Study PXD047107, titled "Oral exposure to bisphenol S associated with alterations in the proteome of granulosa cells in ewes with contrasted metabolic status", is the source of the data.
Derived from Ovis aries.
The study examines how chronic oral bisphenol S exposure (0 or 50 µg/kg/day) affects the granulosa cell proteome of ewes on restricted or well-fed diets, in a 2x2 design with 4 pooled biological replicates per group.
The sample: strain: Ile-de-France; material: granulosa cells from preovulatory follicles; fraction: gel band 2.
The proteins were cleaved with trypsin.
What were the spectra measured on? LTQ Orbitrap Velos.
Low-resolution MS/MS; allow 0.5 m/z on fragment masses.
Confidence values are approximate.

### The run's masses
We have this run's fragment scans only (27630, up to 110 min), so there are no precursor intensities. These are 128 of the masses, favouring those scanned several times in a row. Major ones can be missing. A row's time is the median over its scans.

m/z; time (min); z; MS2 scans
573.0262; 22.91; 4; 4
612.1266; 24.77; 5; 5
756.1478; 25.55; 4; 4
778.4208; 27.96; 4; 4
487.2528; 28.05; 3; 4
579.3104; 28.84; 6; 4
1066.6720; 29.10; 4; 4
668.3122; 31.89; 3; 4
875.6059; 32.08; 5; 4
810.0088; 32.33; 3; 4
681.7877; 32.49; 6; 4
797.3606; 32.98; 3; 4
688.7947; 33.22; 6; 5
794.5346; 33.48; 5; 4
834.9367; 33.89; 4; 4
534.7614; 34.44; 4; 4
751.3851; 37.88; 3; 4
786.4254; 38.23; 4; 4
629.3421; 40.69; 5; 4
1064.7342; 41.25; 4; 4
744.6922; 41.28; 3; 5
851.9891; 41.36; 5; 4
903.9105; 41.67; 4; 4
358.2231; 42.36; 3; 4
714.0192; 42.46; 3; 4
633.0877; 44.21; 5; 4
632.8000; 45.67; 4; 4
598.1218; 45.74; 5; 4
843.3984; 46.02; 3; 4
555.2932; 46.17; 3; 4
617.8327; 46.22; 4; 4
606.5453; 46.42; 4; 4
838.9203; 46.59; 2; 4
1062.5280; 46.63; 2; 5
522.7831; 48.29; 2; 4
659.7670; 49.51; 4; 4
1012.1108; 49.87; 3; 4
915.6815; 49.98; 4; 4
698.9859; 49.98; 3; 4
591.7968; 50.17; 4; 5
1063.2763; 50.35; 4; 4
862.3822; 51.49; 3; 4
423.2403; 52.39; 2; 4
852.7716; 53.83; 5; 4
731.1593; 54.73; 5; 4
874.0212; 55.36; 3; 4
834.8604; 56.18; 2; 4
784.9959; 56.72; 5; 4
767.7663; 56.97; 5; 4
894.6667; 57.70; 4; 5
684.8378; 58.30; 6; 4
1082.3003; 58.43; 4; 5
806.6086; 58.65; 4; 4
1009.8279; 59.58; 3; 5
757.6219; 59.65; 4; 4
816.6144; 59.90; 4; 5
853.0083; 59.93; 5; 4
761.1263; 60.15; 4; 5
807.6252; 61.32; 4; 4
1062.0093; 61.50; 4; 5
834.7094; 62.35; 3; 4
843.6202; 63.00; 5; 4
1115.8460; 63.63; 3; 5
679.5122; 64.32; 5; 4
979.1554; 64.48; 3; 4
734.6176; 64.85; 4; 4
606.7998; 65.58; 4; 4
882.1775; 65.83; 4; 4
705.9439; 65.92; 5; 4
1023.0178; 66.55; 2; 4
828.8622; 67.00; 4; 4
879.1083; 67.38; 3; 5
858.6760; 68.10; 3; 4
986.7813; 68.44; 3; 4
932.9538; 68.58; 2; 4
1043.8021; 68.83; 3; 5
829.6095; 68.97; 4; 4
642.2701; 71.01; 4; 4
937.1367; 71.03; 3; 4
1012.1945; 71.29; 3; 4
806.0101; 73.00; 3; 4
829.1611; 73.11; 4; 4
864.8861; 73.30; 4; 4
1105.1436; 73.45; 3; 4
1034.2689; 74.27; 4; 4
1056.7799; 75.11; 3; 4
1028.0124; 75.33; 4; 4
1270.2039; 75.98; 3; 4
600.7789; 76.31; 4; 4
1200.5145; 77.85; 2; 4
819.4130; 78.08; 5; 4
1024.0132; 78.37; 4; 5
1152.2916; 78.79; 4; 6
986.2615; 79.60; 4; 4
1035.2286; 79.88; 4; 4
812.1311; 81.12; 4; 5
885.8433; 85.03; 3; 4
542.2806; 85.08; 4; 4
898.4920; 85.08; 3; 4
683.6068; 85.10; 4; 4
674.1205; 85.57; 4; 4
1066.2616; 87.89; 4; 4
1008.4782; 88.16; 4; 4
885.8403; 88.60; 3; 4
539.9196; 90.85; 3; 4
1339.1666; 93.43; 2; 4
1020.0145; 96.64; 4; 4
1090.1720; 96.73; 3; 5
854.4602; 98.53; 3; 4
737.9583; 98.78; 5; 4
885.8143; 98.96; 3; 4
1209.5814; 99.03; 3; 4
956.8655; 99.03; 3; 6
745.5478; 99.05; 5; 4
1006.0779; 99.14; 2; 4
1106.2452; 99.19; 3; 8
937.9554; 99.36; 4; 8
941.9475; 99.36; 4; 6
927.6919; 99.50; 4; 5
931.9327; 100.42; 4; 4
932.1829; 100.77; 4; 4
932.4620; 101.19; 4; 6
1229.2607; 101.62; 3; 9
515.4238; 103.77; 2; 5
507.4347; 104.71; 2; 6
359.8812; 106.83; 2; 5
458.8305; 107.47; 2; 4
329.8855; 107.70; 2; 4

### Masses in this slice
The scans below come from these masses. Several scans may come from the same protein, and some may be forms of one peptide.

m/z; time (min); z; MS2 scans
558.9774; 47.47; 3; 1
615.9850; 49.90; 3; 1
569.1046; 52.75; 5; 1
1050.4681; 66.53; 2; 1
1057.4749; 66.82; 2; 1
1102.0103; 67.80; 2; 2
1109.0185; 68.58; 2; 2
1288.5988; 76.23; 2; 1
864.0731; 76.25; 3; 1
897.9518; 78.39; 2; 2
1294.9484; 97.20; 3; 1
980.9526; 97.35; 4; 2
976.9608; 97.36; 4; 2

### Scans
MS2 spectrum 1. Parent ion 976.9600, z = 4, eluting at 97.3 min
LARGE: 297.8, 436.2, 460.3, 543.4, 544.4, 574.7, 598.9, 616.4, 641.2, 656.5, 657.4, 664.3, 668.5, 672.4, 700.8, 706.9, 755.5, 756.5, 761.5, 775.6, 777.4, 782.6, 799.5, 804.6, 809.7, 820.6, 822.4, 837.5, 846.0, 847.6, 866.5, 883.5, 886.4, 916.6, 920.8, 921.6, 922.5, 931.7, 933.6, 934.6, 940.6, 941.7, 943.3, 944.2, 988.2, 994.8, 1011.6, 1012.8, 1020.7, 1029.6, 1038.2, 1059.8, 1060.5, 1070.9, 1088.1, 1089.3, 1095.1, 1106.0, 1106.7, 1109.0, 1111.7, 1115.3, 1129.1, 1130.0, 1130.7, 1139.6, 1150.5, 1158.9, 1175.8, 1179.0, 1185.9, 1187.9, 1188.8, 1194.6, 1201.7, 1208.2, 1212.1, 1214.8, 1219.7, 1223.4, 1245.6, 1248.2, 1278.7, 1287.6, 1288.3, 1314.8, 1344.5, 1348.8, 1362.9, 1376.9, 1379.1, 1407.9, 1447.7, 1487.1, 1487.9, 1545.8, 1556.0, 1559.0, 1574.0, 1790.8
Fragment annotation: none
Best candidate: no reliable match

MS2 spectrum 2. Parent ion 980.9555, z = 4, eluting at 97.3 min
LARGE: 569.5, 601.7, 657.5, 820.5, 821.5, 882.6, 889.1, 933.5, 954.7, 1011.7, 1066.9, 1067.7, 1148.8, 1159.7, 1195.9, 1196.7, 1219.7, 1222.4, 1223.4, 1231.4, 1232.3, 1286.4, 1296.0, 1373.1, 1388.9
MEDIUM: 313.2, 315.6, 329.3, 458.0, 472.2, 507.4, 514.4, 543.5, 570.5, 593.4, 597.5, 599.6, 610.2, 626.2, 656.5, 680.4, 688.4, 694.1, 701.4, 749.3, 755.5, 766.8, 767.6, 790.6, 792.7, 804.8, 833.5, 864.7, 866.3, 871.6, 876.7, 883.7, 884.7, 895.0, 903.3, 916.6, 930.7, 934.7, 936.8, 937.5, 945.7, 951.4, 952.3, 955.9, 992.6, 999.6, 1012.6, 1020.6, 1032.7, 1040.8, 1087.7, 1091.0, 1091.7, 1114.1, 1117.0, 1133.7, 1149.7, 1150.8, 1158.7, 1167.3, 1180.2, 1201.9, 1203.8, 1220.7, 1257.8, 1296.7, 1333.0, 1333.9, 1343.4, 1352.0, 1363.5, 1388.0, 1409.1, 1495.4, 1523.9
Fragment annotation: none
Best candidate: no reliable match

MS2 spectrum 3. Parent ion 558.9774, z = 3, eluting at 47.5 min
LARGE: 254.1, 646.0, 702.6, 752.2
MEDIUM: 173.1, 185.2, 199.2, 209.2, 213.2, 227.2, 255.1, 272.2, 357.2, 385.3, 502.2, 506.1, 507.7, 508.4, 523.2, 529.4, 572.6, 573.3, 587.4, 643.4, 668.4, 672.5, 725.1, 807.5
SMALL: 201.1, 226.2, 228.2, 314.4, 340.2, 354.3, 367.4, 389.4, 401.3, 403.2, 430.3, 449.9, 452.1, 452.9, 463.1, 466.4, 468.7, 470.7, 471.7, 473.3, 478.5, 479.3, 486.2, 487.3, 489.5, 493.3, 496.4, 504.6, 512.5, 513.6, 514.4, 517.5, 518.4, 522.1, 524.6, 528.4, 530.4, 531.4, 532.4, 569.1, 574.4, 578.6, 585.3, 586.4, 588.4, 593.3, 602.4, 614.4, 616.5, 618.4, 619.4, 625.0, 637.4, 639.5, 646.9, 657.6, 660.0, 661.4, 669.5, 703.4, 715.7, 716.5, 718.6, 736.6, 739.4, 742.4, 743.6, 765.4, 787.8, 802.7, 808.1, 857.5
Fragment annotation: [(173.1, "b2"), (254.1, "b3-H2O"), (272.2, "b3"), (357.2, "a4"), (385.3, "b4"), (502.2, "y4 or b9++"), (572.6, "y10++"), (573.3, "y5"), (574.4, "y5 isotope"), (587.4, "b11++"), (646.0, "y11++"), (661.4, "b6"), (672.5, "y6"), (702.6, "y12++"), (752.2, "y13++")]
Best candidate: ATVIFEGERVAIQNK, 99%

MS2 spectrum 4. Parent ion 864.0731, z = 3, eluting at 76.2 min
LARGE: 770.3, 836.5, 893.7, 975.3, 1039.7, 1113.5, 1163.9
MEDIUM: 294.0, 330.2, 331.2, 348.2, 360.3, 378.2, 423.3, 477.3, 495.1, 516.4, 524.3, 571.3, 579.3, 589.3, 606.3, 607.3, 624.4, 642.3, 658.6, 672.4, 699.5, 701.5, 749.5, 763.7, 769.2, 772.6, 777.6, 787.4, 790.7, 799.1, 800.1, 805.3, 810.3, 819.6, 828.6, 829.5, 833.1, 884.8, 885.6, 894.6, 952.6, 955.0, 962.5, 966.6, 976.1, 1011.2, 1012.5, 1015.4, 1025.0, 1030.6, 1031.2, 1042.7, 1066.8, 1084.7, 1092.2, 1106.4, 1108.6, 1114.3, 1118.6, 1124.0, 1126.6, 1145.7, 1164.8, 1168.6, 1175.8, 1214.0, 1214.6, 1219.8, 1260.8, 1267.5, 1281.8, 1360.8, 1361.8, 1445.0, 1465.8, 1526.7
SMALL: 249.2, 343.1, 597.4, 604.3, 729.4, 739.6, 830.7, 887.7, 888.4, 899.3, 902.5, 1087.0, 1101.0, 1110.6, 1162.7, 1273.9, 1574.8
Fragment annotation: [(348.2, "b3-H2O"), (423.3, "y3"), (624.4, "b5-H2O"), (642.3, "b5"), (770.3, "y19-H2O+++"), (787.4, "b6-H2O"), (805.3, "b6"), (893.7, "y15++"), (902.5, "b7"), (975.3, "y16++"), (1011.2, "b17++"), (1030.6, "y17-H2O++"), (1039.7, "y8 or y17++"), (1084.7, "b18++"), (1108.6, "y9-H2O"), (1113.5, "y18++"), (1126.6, "y9"), (1163.9, "y19++"), (1273.9, "y10"), (1360.8, "y11"), (1361.8, "y11 isotope"), (1574.8, "y13")]
Best candidate: YTTFEYPNTISFSC(+71.04)HTGFYLK, 60%

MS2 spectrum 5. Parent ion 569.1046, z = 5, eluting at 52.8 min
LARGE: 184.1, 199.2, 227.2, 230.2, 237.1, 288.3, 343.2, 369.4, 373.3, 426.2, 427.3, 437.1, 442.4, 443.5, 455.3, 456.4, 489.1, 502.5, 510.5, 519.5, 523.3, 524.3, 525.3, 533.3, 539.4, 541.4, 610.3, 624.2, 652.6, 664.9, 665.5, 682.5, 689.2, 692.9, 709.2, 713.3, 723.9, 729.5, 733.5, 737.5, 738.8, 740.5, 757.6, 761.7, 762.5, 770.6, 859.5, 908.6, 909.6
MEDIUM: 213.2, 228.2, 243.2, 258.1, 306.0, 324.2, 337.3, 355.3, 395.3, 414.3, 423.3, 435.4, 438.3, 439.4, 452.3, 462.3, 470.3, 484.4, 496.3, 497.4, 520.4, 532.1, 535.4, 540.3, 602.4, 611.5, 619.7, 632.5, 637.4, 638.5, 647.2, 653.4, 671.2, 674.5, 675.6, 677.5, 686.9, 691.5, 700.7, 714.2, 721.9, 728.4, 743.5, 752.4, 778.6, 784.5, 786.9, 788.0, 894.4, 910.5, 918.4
Fragment annotation: [(369.4, "b6++"), (519.5, "y5"), (520.4, "y5 isotope"), (632.5, "b10++"), (664.9, "y12++"), (689.2, "b11++"), (733.5, "y13++"), (737.5, "b6"), (757.6, "b12++"), (859.5, "y8")]
Best candidate: LKRPIEFSEYIHPVC(+57.02)LPDKETAAK, 98%

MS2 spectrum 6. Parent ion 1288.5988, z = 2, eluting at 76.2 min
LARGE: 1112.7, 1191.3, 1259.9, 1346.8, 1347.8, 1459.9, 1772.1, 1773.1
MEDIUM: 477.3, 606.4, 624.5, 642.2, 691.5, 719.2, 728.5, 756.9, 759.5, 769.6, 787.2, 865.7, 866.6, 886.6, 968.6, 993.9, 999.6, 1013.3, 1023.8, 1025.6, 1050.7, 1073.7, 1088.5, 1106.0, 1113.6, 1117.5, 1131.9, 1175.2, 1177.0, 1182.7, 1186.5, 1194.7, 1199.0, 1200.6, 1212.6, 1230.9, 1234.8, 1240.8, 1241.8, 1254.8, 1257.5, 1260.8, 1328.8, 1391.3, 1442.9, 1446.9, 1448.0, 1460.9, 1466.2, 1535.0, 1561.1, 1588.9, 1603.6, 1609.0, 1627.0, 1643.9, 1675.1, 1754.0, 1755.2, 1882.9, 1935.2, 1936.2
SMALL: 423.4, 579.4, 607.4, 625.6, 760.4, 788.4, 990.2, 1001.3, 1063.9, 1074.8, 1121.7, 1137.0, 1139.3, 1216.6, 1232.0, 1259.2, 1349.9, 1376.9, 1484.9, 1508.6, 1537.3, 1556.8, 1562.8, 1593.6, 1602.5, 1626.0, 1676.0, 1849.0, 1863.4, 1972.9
Fragment annotation: [(423.4, "y3"), (624.5, "b5-H2O"), (728.5, "y6"), (865.7, "y7"), (866.6, "y7 isotope"), (999.6, "b8-NH3"), (1023.8, "y17-H2O++"), (1025.6, "y8"), (1112.7, "y9"), (1113.6, "y9 isotope"), (1117.5, "b9"), (1212.6, "b10-H2O"), (1230.9, "b10"), (1232.0, "b10 isotope"), (1259.9, "y10"), (1260.8, "y10 isotope"), (1328.8, "y11-H2O"), (1346.8, "y11"), (1347.8, "y11 isotope"), (1442.9, "y12-NH3"), (1446.9, "b12-H2O"), (1448.0, "b12-NH3"), (1459.9, "y12"), (1460.9, "y12 isotope"), (1535.0, "b13-NH3"), (1561.1, "y13"), (1675.1, "y14"), (1676.0, "y14 isotope"), (1754.0, "y15-H2O"), (1755.2, "y15-H2O isotope"), (1772.1, "y15"), (1773.1, "y15 isotope"), (1849.0, "b15"), (1935.2, "y16"), (1936.2, "y16 isotope")]
Best candidate: YTTFEYPNTISFSC(+57.02)HTGFYLK, 99%

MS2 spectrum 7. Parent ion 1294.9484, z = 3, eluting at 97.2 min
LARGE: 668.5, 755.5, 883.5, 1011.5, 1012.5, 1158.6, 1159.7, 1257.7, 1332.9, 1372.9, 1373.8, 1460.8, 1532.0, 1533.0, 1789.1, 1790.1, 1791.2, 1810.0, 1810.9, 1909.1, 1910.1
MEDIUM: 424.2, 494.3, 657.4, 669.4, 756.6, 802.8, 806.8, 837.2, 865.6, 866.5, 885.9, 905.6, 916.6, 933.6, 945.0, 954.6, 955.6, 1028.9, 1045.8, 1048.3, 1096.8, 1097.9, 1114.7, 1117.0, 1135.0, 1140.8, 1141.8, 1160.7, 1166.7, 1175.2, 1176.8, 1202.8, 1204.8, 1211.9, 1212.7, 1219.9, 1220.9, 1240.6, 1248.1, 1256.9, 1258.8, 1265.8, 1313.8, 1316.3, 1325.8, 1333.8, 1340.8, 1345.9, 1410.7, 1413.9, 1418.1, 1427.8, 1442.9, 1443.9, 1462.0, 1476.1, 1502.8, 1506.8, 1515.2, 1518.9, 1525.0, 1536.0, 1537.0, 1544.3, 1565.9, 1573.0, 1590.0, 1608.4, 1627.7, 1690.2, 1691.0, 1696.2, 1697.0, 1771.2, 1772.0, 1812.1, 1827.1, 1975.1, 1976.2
Fragment annotation: [(424.2, "y4"), (657.4, "b6"), (668.5, "y6"), (669.4, "y6 isotope"), (755.5, "y7"), (756.6, "y7 isotope"), (865.6, "y8-H2O"), (866.5, "y8-NH3"), (883.5, "y8"), (916.6, "b8-NH3"), (933.6, "b8"), (954.6, "y9"), (955.6, "y9 isotope"), (1011.5, "y10"), (1012.5, "y10 isotope"), (1028.9, "b19-H2O++"), (1048.3, "y18++"), (1140.8, "y11-H2O"), (1158.6, "y11"), (1159.7, "y11 isotope"), (1176.8, "y21++"), (1219.9, "b11"), (1257.7, "y12"), (1258.8, "y12 isotope"), (1313.8, "b23++"), (1332.9, "b12 or y24++"), (1372.9, "y13"), (1373.8, "y13 isotope"), (1427.8, "b25-H2O++"), (1442.9, "b13-H2O"), (1443.9, "b13-NH3"), (1460.8, "b13"), (1462.0, "b13 isotope"), (1476.1, "y27++"), (1518.9, "y14-NH3"), (1532.0, "b14"), (1533.0, "b14 isotope"), (1536.0, "y14"), (1537.0, "y14 isotope"), (1608.4, "b29++"), (1690.2, "b16"), (1789.1, "b17"), (1790.1, "b17 isotope"), (1810.0, "y16"), (1810.9, "y16 isotope"), (1909.1, "y17"), (1910.1, "y17 isotope"), (1975.1, "b18"), (1976.2, "b18 isotope")]
Best candidate: DLDKANYLSQALQAGTVWVNC(+57.02)YDVFGAQSPFGGYK, 99%

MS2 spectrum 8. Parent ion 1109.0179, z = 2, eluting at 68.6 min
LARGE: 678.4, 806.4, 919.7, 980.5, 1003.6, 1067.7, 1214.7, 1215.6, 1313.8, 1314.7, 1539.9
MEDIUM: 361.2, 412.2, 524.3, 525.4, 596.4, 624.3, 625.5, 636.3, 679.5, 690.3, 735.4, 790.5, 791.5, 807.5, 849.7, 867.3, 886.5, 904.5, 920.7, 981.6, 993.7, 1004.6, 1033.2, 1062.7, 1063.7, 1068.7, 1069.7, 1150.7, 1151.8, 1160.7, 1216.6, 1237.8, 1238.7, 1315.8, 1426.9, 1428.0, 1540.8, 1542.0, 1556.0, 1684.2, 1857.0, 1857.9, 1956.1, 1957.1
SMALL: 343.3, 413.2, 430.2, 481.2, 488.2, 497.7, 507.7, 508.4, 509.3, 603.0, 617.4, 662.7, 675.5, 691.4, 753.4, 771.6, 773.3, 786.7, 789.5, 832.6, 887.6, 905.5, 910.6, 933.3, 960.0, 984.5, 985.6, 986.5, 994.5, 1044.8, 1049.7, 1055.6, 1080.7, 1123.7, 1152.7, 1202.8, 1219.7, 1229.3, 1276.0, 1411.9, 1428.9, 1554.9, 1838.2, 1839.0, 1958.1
Fragment annotation: [(343.3, "y3-H2O"), (361.2, "y3"), (524.3, "y4"), (525.4, "y9-H2O++"), (678.4, "y6"), (679.5, "y6 isotope"), (773.3, "b7-H2O"), (789.5, "y7-NH3"), (791.5, "b7"), (806.4, "y7"), (807.5, "y7 isotope"), (886.5, "b8-H2O"), (904.5, "b8"), (905.5, "b8 isotope"), (919.7, "y16++"), (980.5, "y8"), (981.6, "y8 isotope"), (985.6, "b9-H2O"), (1003.6, "b9"), (1004.6, "b9 isotope"), (1067.7, "y9"), (1068.7, "y9 isotope"), (1150.7, "b10"), (1151.8, "b10 isotope"), (1214.7, "y10"), (1215.6, "y10 isotope"), (1219.7, "b11-H2O"), (1237.8, "b11"), (1238.7, "b11 isotope"), (1313.8, "y11"), (1314.7, "y11 isotope"), (1411.9, "b12"), (1426.9, "y12"), (1428.0, "y12 isotope"), (1539.9, "b13"), (1540.8, "b13 isotope"), (1554.9, "y13"), (1838.2, "y16"), (1857.0, "b16"), (1857.9, "b16 isotope"), (1956.1, "b17"), (1957.1, "b17 isotope")]
Best candidate: SYEPGEQIVFSC(+71.04)QPGYVSR, 90%

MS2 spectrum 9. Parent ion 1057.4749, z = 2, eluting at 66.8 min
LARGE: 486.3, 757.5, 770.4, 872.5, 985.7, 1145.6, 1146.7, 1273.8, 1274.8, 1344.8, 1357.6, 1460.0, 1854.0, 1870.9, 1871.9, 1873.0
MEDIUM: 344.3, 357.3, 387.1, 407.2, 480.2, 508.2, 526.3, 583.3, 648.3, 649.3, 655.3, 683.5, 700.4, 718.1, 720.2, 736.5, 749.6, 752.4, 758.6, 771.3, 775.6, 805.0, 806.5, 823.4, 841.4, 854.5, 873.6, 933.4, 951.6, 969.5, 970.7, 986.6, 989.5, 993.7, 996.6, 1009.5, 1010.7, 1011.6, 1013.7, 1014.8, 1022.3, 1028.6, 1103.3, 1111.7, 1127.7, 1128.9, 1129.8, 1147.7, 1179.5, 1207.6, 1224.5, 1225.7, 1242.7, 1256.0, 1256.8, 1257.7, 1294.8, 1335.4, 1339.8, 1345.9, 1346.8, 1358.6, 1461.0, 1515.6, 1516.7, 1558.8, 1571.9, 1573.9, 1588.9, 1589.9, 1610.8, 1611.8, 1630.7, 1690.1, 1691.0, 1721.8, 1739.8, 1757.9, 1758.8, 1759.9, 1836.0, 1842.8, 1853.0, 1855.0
Fragment annotation: [(357.3, "y3"), (407.2, "b3-H2O"), (486.3, "y4"), (508.2, "b4-H2O"), (526.3, "b4"), (655.3, "b5"), (683.5, "y6-NH3"), (700.4, "y6"), (752.4, "b6-H2O"), (757.5, "y7"), (758.6, "y7 isotope"), (770.4, "b6"), (771.3, "b6 isotope"), (823.4, "b7-H2O"), (841.4, "b7"), (854.5, "y8-H2O"), (872.5, "y8"), (873.6, "y8 isotope"), (969.5, "b8"), (985.7, "y9"), (986.6, "y9 isotope"), (1127.7, "y10-H2O"), (1145.6, "y10"), (1146.7, "y10 isotope"), (1224.5, "b10-H2O"), (1256.8, "y11-NH3"), (1257.7, "y11-NH3 isotope"), (1273.8, "y11"), (1274.8, "y11 isotope"), (1344.8, "y12"), (1345.9, "y12 isotope"), (1357.6, "b11"), (1358.6, "b11 isotope"), (1460.0, "y13"), (1461.0, "y13 isotope"), (1515.6, "b13"), (1516.7, "b13 isotope"), (1571.9, "y14-NH3"), (1588.9, "y14"), (1589.9, "y14 isotope"), (1610.8, "b14-H2O"), (1611.8, "b14-H2O isotope"), (1739.8, "b15-H2O"), (1757.9, "b15"), (1758.8, "b15 isotope"), (1842.8, "a16"), (1853.0, "y16"), (1870.9, "b16"), (1871.9, "b16 isotope")]
Best candidate: C(+71.04)SYTEDAQC(+57.02)IDGTIEIPK, 70%

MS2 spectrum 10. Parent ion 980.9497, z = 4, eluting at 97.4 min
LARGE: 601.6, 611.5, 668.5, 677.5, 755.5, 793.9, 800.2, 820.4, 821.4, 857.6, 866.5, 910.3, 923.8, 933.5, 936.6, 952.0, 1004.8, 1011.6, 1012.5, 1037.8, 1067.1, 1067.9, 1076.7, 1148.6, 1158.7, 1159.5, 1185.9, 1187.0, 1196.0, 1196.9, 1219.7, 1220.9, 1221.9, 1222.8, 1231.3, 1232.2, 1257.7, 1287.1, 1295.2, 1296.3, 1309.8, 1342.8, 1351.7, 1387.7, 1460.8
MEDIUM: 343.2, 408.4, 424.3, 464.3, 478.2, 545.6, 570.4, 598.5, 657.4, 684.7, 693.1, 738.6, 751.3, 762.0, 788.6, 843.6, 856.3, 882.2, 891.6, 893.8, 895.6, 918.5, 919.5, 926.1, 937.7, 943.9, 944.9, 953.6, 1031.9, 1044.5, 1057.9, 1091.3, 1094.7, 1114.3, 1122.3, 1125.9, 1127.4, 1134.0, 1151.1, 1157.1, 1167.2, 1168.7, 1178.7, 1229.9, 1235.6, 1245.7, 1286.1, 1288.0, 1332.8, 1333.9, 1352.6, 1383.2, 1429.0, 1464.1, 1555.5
Compared with scan 7, this peptide measures about 37.95 Da heavier. The peaks in common include scan 7's b11, b13, y4, y6, y7, y10, y11 and y12. Moved by the same mass, divided by the ion's charge: that scan's y18++ to 1067.1, y21++ to 1196.0.
Fragment annotation: [(424.3, "y4"), (657.4, "b6"), (668.5, "y6"), (755.5, "y7"), (820.4, "b7"), (821.4, "b7 isotope"), (933.5, "b8"), (1011.6, "y10"), (1012.5, "y10 isotope"), (1037.8, "b19++"), (1067.1, "y18++"), (1094.7, "b20++"), (1148.6, "b10"), (1158.7, "y11"), (1167.2, "y20++"), (1196.0, "y21++"), (1219.7, "b11"), (1231.3, "y22++"), (1257.7, "y12"), (1295.2, "y23++"), (1332.8, "b12 or b23++"), (1351.7, "y24++"), (1460.8, "b13")]
Best candidate: DLDKANYLSQALQAGTVWVNC(+57.02)YDVFGAQSPFGGYK plus a calcium ion in place of two protons (+37.947 Da), site not determined, 90%

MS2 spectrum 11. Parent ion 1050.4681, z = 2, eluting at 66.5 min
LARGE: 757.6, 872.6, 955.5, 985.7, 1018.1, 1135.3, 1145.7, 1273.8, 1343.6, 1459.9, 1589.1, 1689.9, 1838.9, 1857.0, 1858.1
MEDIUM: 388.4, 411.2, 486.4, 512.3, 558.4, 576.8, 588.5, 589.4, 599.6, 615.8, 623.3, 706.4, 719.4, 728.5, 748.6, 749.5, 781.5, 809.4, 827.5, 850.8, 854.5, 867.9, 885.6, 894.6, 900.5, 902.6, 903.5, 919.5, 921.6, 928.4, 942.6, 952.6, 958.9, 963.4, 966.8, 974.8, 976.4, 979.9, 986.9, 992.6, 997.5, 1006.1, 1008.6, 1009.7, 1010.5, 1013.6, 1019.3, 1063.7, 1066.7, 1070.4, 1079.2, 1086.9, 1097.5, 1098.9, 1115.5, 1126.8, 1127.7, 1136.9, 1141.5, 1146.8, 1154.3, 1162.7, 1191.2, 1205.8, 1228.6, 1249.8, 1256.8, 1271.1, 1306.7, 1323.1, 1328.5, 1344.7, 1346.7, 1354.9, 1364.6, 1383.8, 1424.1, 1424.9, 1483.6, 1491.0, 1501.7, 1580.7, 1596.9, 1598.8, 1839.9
Fragment annotation: [(411.2, "b3"), (486.4, "y4"), (512.3, "b4"), (599.6, "y5"), (623.3, "b5-H2O"), (728.5, "a6"), (757.6, "y7"), (809.4, "b7-H2O"), (827.5, "b7"), (872.6, "y8"), (955.5, "b8"), (985.7, "y9"), (1097.5, "b9-H2O"), (1115.5, "b9"), (1145.7, "y10"), (1146.8, "y10 isotope"), (1228.6, "b10"), (1256.8, "y11-NH3"), (1273.8, "y11"), (1343.6, "b11"), (1344.7, "b11 isotope"), (1459.9, "y13"), (1483.6, "b13-H2O"), (1501.7, "b13"), (1589.1, "y14"), (1596.9, "b14-H2O"), (1689.9, "y15"), (1838.9, "b16-H2O"), (1857.0, "b16"), (1858.1, "b16 isotope")]
Best candidate: C(+57.02)SYTEDAQC(+57.02)IDGTIEIPK, 99%

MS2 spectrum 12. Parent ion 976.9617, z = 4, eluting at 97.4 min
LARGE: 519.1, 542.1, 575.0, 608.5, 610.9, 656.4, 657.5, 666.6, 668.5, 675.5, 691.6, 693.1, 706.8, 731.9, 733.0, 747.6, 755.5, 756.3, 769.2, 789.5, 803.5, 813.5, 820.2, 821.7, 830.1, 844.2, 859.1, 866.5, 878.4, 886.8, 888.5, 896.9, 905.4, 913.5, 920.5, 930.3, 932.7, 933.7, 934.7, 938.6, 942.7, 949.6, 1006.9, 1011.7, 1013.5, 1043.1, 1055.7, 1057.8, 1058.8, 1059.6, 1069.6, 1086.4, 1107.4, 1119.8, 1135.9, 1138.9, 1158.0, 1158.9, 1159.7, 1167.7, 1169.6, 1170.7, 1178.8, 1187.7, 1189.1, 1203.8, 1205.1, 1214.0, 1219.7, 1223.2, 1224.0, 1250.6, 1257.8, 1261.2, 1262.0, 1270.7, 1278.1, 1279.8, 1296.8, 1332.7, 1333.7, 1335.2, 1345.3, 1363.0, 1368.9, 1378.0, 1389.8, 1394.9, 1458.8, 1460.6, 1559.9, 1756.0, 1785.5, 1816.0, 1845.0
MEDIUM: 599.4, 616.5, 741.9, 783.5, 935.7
Fragment annotation: [(575.0, "b10++"), (657.5, "b6"), (668.5, "y6"), (755.5, "y7"), (803.5, "b7-NH3"), (933.7, "b8"), (934.7, "b8 isotope"), (1011.7, "y10"), (1158.9, "y11"), (1187.7, "y21++"), (1219.7, "b11"), (1223.2, "y22++"), (1257.8, "y12"), (1332.7, "b12"), (1333.7, "b12 isotope"), (1394.9, "y13")]
Best candidate: DLDKANYLSQALQAGTVWVNC(+57.02)YDVFGAQSPFGGYK, carrying a sodium ion in place of a proton (+21.982 Da) at an undetermined site, 40%

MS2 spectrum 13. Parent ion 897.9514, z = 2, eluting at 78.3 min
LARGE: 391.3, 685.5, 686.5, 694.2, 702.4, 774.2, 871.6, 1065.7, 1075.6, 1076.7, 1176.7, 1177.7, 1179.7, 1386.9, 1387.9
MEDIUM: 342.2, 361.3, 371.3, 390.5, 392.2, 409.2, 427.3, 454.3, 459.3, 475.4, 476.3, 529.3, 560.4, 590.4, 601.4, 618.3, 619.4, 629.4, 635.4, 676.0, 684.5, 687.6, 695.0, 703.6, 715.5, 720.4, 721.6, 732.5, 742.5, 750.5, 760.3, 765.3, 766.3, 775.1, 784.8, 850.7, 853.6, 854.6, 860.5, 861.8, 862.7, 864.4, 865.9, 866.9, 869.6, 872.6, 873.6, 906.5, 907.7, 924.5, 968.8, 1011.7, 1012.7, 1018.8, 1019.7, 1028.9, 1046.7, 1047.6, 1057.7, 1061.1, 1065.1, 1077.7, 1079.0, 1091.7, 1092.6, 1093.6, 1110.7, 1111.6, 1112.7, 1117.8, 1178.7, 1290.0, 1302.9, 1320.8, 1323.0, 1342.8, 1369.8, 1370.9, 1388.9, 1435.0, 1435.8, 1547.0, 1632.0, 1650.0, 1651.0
Fragment annotation: [(361.3, "y3"), (391.3, "b3-H2O"), (392.2, "b3-H2O isotope"), (409.2, "b3"), (475.4, "y4"), (476.3, "y4 isotope"), (601.4, "b5-H2O"), (619.4, "b5"), (685.5, "y6"), (686.5, "y6 isotope"), (694.2, "y12++"), (702.4, "b6-H2O"), (720.4, "b6"), (721.6, "b6 isotope"), (774.2, "y13++"), (853.6, "y7-H2O"), (871.6, "y7"), (872.6, "y7 isotope"), (906.5, "b8-H2O"), (907.7, "b8-H2O isotope"), (924.5, "b8"), (1018.8, "y8"), (1057.7, "y9-H2O"), (1075.6, "y9"), (1076.7, "y9 isotope"), (1092.6, "b9-H2O"), (1093.6, "b9-H2O isotope"), (1110.7, "b9"), (1111.6, "b9 isotope"), (1176.7, "y10"), (1177.7, "y10 isotope"), (1320.8, "b11"), (1369.8, "y12-NH3"), (1370.9, "y12-NH3 isotope"), (1386.9, "y12"), (1387.9, "y12 isotope"), (1547.0, "y13")]
Best candidate: FTC(+57.02)PLTGM(+15.99)WPINTLK, 99%

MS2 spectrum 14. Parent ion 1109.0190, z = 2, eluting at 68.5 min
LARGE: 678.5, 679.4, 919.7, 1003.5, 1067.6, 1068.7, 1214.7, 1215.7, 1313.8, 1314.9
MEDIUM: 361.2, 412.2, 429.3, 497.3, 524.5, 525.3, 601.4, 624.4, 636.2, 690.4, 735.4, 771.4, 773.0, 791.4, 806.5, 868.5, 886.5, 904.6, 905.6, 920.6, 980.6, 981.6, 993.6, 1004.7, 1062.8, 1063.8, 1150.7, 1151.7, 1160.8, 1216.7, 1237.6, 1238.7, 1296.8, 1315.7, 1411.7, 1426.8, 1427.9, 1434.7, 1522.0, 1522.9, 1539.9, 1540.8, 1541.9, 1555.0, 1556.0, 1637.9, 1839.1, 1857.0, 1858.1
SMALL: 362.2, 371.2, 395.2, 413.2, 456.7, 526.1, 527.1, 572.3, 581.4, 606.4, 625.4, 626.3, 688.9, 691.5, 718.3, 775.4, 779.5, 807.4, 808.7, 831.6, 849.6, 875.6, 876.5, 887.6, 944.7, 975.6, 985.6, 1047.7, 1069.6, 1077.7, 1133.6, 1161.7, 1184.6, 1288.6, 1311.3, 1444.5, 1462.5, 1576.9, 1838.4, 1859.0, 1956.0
The same precursor as scan 8 and at about the same time. Recurring here: that scan's y7, y8, y9, y10, y11, y12, y13 and y16++.
Fragment annotation: [(361.2, "y3"), (524.5, "y4"), (581.4, "y5"), (678.5, "y6"), (679.4, "y6 isotope"), (791.4, "b7"), (806.5, "y7"), (807.4, "y7 isotope"), (876.5, "a8"), (886.5, "b8-H2O"), (904.6, "b8"), (905.6, "b8 isotope"), (919.7, "y16++"), (980.6, "y8"), (981.6, "y8 isotope"), (985.6, "b9-H2O"), (1003.5, "b9"), (1004.7, "b9 isotope"), (1067.6, "y9"), (1068.7, "y9 isotope"), (1133.6, "b10-NH3"), (1150.7, "b10"), (1151.7, "b10 isotope"), (1214.7, "y10"), (1215.7, "y10 isotope"), (1237.6, "b11"), (1238.7, "b11 isotope"), (1296.8, "y11-NH3"), (1313.8, "y11"), (1314.9, "y11 isotope"), (1411.7, "b12"), (1426.8, "y12"), (1427.9, "y12 isotope"), (1539.9, "b13"), (1555.0, "y13"), (1857.0, "b16"), (1858.1, "b16 isotope"), (1956.0, "b17")]
Best candidate: SYEPGEQIVFSC(+71.04)QPGYVSR, 90%

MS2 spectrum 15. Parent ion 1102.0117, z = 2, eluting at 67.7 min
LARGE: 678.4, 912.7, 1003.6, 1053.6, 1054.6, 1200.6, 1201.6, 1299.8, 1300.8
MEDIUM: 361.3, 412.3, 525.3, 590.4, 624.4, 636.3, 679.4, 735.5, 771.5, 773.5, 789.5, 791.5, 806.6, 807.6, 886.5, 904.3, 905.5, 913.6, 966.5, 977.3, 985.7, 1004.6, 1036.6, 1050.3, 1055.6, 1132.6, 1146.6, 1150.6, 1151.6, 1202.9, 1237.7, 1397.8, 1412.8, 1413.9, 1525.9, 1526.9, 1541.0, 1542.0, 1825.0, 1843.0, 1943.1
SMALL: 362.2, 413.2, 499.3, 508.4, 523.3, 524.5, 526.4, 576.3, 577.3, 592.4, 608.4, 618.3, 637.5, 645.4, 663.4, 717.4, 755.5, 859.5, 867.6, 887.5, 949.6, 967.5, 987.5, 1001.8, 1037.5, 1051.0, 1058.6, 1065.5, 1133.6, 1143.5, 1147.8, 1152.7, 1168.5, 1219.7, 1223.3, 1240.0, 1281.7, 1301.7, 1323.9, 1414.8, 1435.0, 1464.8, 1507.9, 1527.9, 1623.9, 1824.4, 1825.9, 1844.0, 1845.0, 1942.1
Compared with scan 8, the neutral mass is about 14.01 Da lighter. The peaks in common include that scan's b7, b8, b9, b10, b11, y3, y6 and y7. Shifted by that mass: that scan's b13 to 1525.9, b16 to 1843.0, y8 to 966.5, y9 to 1053.6, y10 to 1200.6.
Fragment annotation: [(361.3, "y3"), (645.4, "b6-H2O"), (663.4, "b6"), (678.4, "y6"), (679.4, "y6 isotope"), (773.5, "b7-H2O"), (789.5, "y7-NH3"), (791.5, "b7"), (806.6, "y7"), (807.6, "y7 isotope"), (886.5, "b8-H2O"), (904.3, "b8"), (905.5, "b8 isotope"), (912.7, "y16++"), (949.6, "y8-NH3"), (966.5, "y8"), (967.5, "y8 isotope"), (1003.6, "b9"), (1004.6, "b9 isotope"), (1036.6, "y9-NH3"), (1037.5, "y9-NH3 isotope"), (1053.6, "y9"), (1054.6, "y9 isotope"), (1058.6, "y18++"), (1132.6, "b10-H2O"), (1150.6, "b10"), (1151.6, "b10 isotope"), (1200.6, "y10"), (1201.6, "y10 isotope"), (1219.7, "b11-H2O"), (1237.7, "b11"), (1281.7, "y11-H2O"), (1299.8, "y11"), (1300.8, "y11 isotope"), (1412.8, "y12"), (1413.9, "y12 isotope"), (1507.9, "b13-H2O"), (1525.9, "b13"), (1526.9, "b13 isotope"), (1541.0, "y13"), (1843.0, "b16"), (1844.0, "b16 isotope")]
Best candidate: SYEPGEQIVFSC(+57.02)QPGYVSR, 99%

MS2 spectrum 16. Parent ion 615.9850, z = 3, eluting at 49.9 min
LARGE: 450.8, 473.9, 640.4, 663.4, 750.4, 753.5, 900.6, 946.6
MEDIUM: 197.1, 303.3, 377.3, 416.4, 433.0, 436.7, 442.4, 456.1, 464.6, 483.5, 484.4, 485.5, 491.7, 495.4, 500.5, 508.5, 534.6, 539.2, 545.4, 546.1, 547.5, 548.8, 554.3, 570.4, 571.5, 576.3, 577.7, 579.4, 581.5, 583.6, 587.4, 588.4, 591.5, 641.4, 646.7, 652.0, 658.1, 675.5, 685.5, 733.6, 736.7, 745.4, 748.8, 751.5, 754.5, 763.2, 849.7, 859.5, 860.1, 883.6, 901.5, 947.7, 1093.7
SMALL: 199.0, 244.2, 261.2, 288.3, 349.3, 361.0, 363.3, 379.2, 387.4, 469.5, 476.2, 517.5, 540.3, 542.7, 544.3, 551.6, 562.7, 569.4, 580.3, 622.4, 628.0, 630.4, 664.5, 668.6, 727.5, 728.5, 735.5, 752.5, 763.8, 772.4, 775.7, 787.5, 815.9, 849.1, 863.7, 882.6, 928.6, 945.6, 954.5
Fragment annotation: [(303.3, "y2"), (377.3, "b6++"), (416.4, "y3"), (450.8, "b7++"), (473.9, "y8++"), (547.5, "y9++"), (548.8, "b9++"), (576.3, "y4"), (583.6, "b10-H2O++"), (622.4, "b5-H2O"), (640.4, "b5"), (641.4, "b5 isotope"), (663.4, "y5"), (664.5, "y5 isotope"), (735.5, "b6-H2O"), (750.4, "y6"), (751.5, "y6 isotope"), (753.5, "b6"), (754.5, "b6 isotope"), (772.4, "b13++"), (859.5, "y14++"), (900.6, "b7"), (901.5, "b7 isotope"), (946.6, "y8"), (947.7, "y8 isotope"), (1093.7, "y9")]
Best candidate: KSTWHIFPVSSC(+57.02)IQR, 99%

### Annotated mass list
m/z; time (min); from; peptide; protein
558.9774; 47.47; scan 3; ATVIFEGERVAIQNK; APOH
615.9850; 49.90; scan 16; KSTWHIFPVSSC(+57.02)IQR; INHBA
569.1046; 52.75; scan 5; LKRPIEFSEYIHPVC(+57.02)LPDKETAAK; Prothrombin (A0A835ZZW7)
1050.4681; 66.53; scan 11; C(+57.02)SYTEDAQC(+57.02)IDGTIEIPK; APOH
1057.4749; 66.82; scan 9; C(+71.04)SYTEDAQC(+57.02)IDGTIEIPK (uncertain); APOH, if the peptide is right
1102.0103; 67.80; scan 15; SYEPGEQIVFSC(+57.02)QPGYVSR; APOH
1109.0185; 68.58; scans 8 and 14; SYEPGEQIVFSC(+71.04)QPGYVSR; APOH
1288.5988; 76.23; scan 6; YTTFEYPNTISFSC(+57.02)HTGFYLK; APOH
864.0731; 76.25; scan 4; YTTFEYPNTISFSC(+71.04)HTGFYLK (uncertain); APOH, if the peptide is right
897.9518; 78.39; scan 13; FTC(+57.02)PLTGM(+15.99)WPINTLK; APOH
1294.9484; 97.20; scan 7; DLDKANYLSQALQAGTVWVNC(+57.02)YDVFGAQSPFGGYK; ALDH2
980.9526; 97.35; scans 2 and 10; DLDKANYLSQALQAGTVWVNC(+57.02)YDVFGAQSPFGGYK, carrying a calcium ion in place of two protons (+37.947 Da) at an undetermined site; ALDH2
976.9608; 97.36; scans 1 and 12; DLDKANYLSQALQAGTVWVNC(+57.02)YDVFGAQSPFGGYK, carrying a sodium ion in place of a proton (+21.982 Da) at an undetermined site (only a guess); ALDH2, if the peptide is right

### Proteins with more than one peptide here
- Scans 3, 6, 8, 11, 13, 14 and 15: 5 peptides of Apolipoprotein H (APOH, A0AC11D625). These scans cover residues 40-58, 64-78, 97-117, 271-285 and 307-324 of its 346 residues. Scans 4 and 9 may belong here too.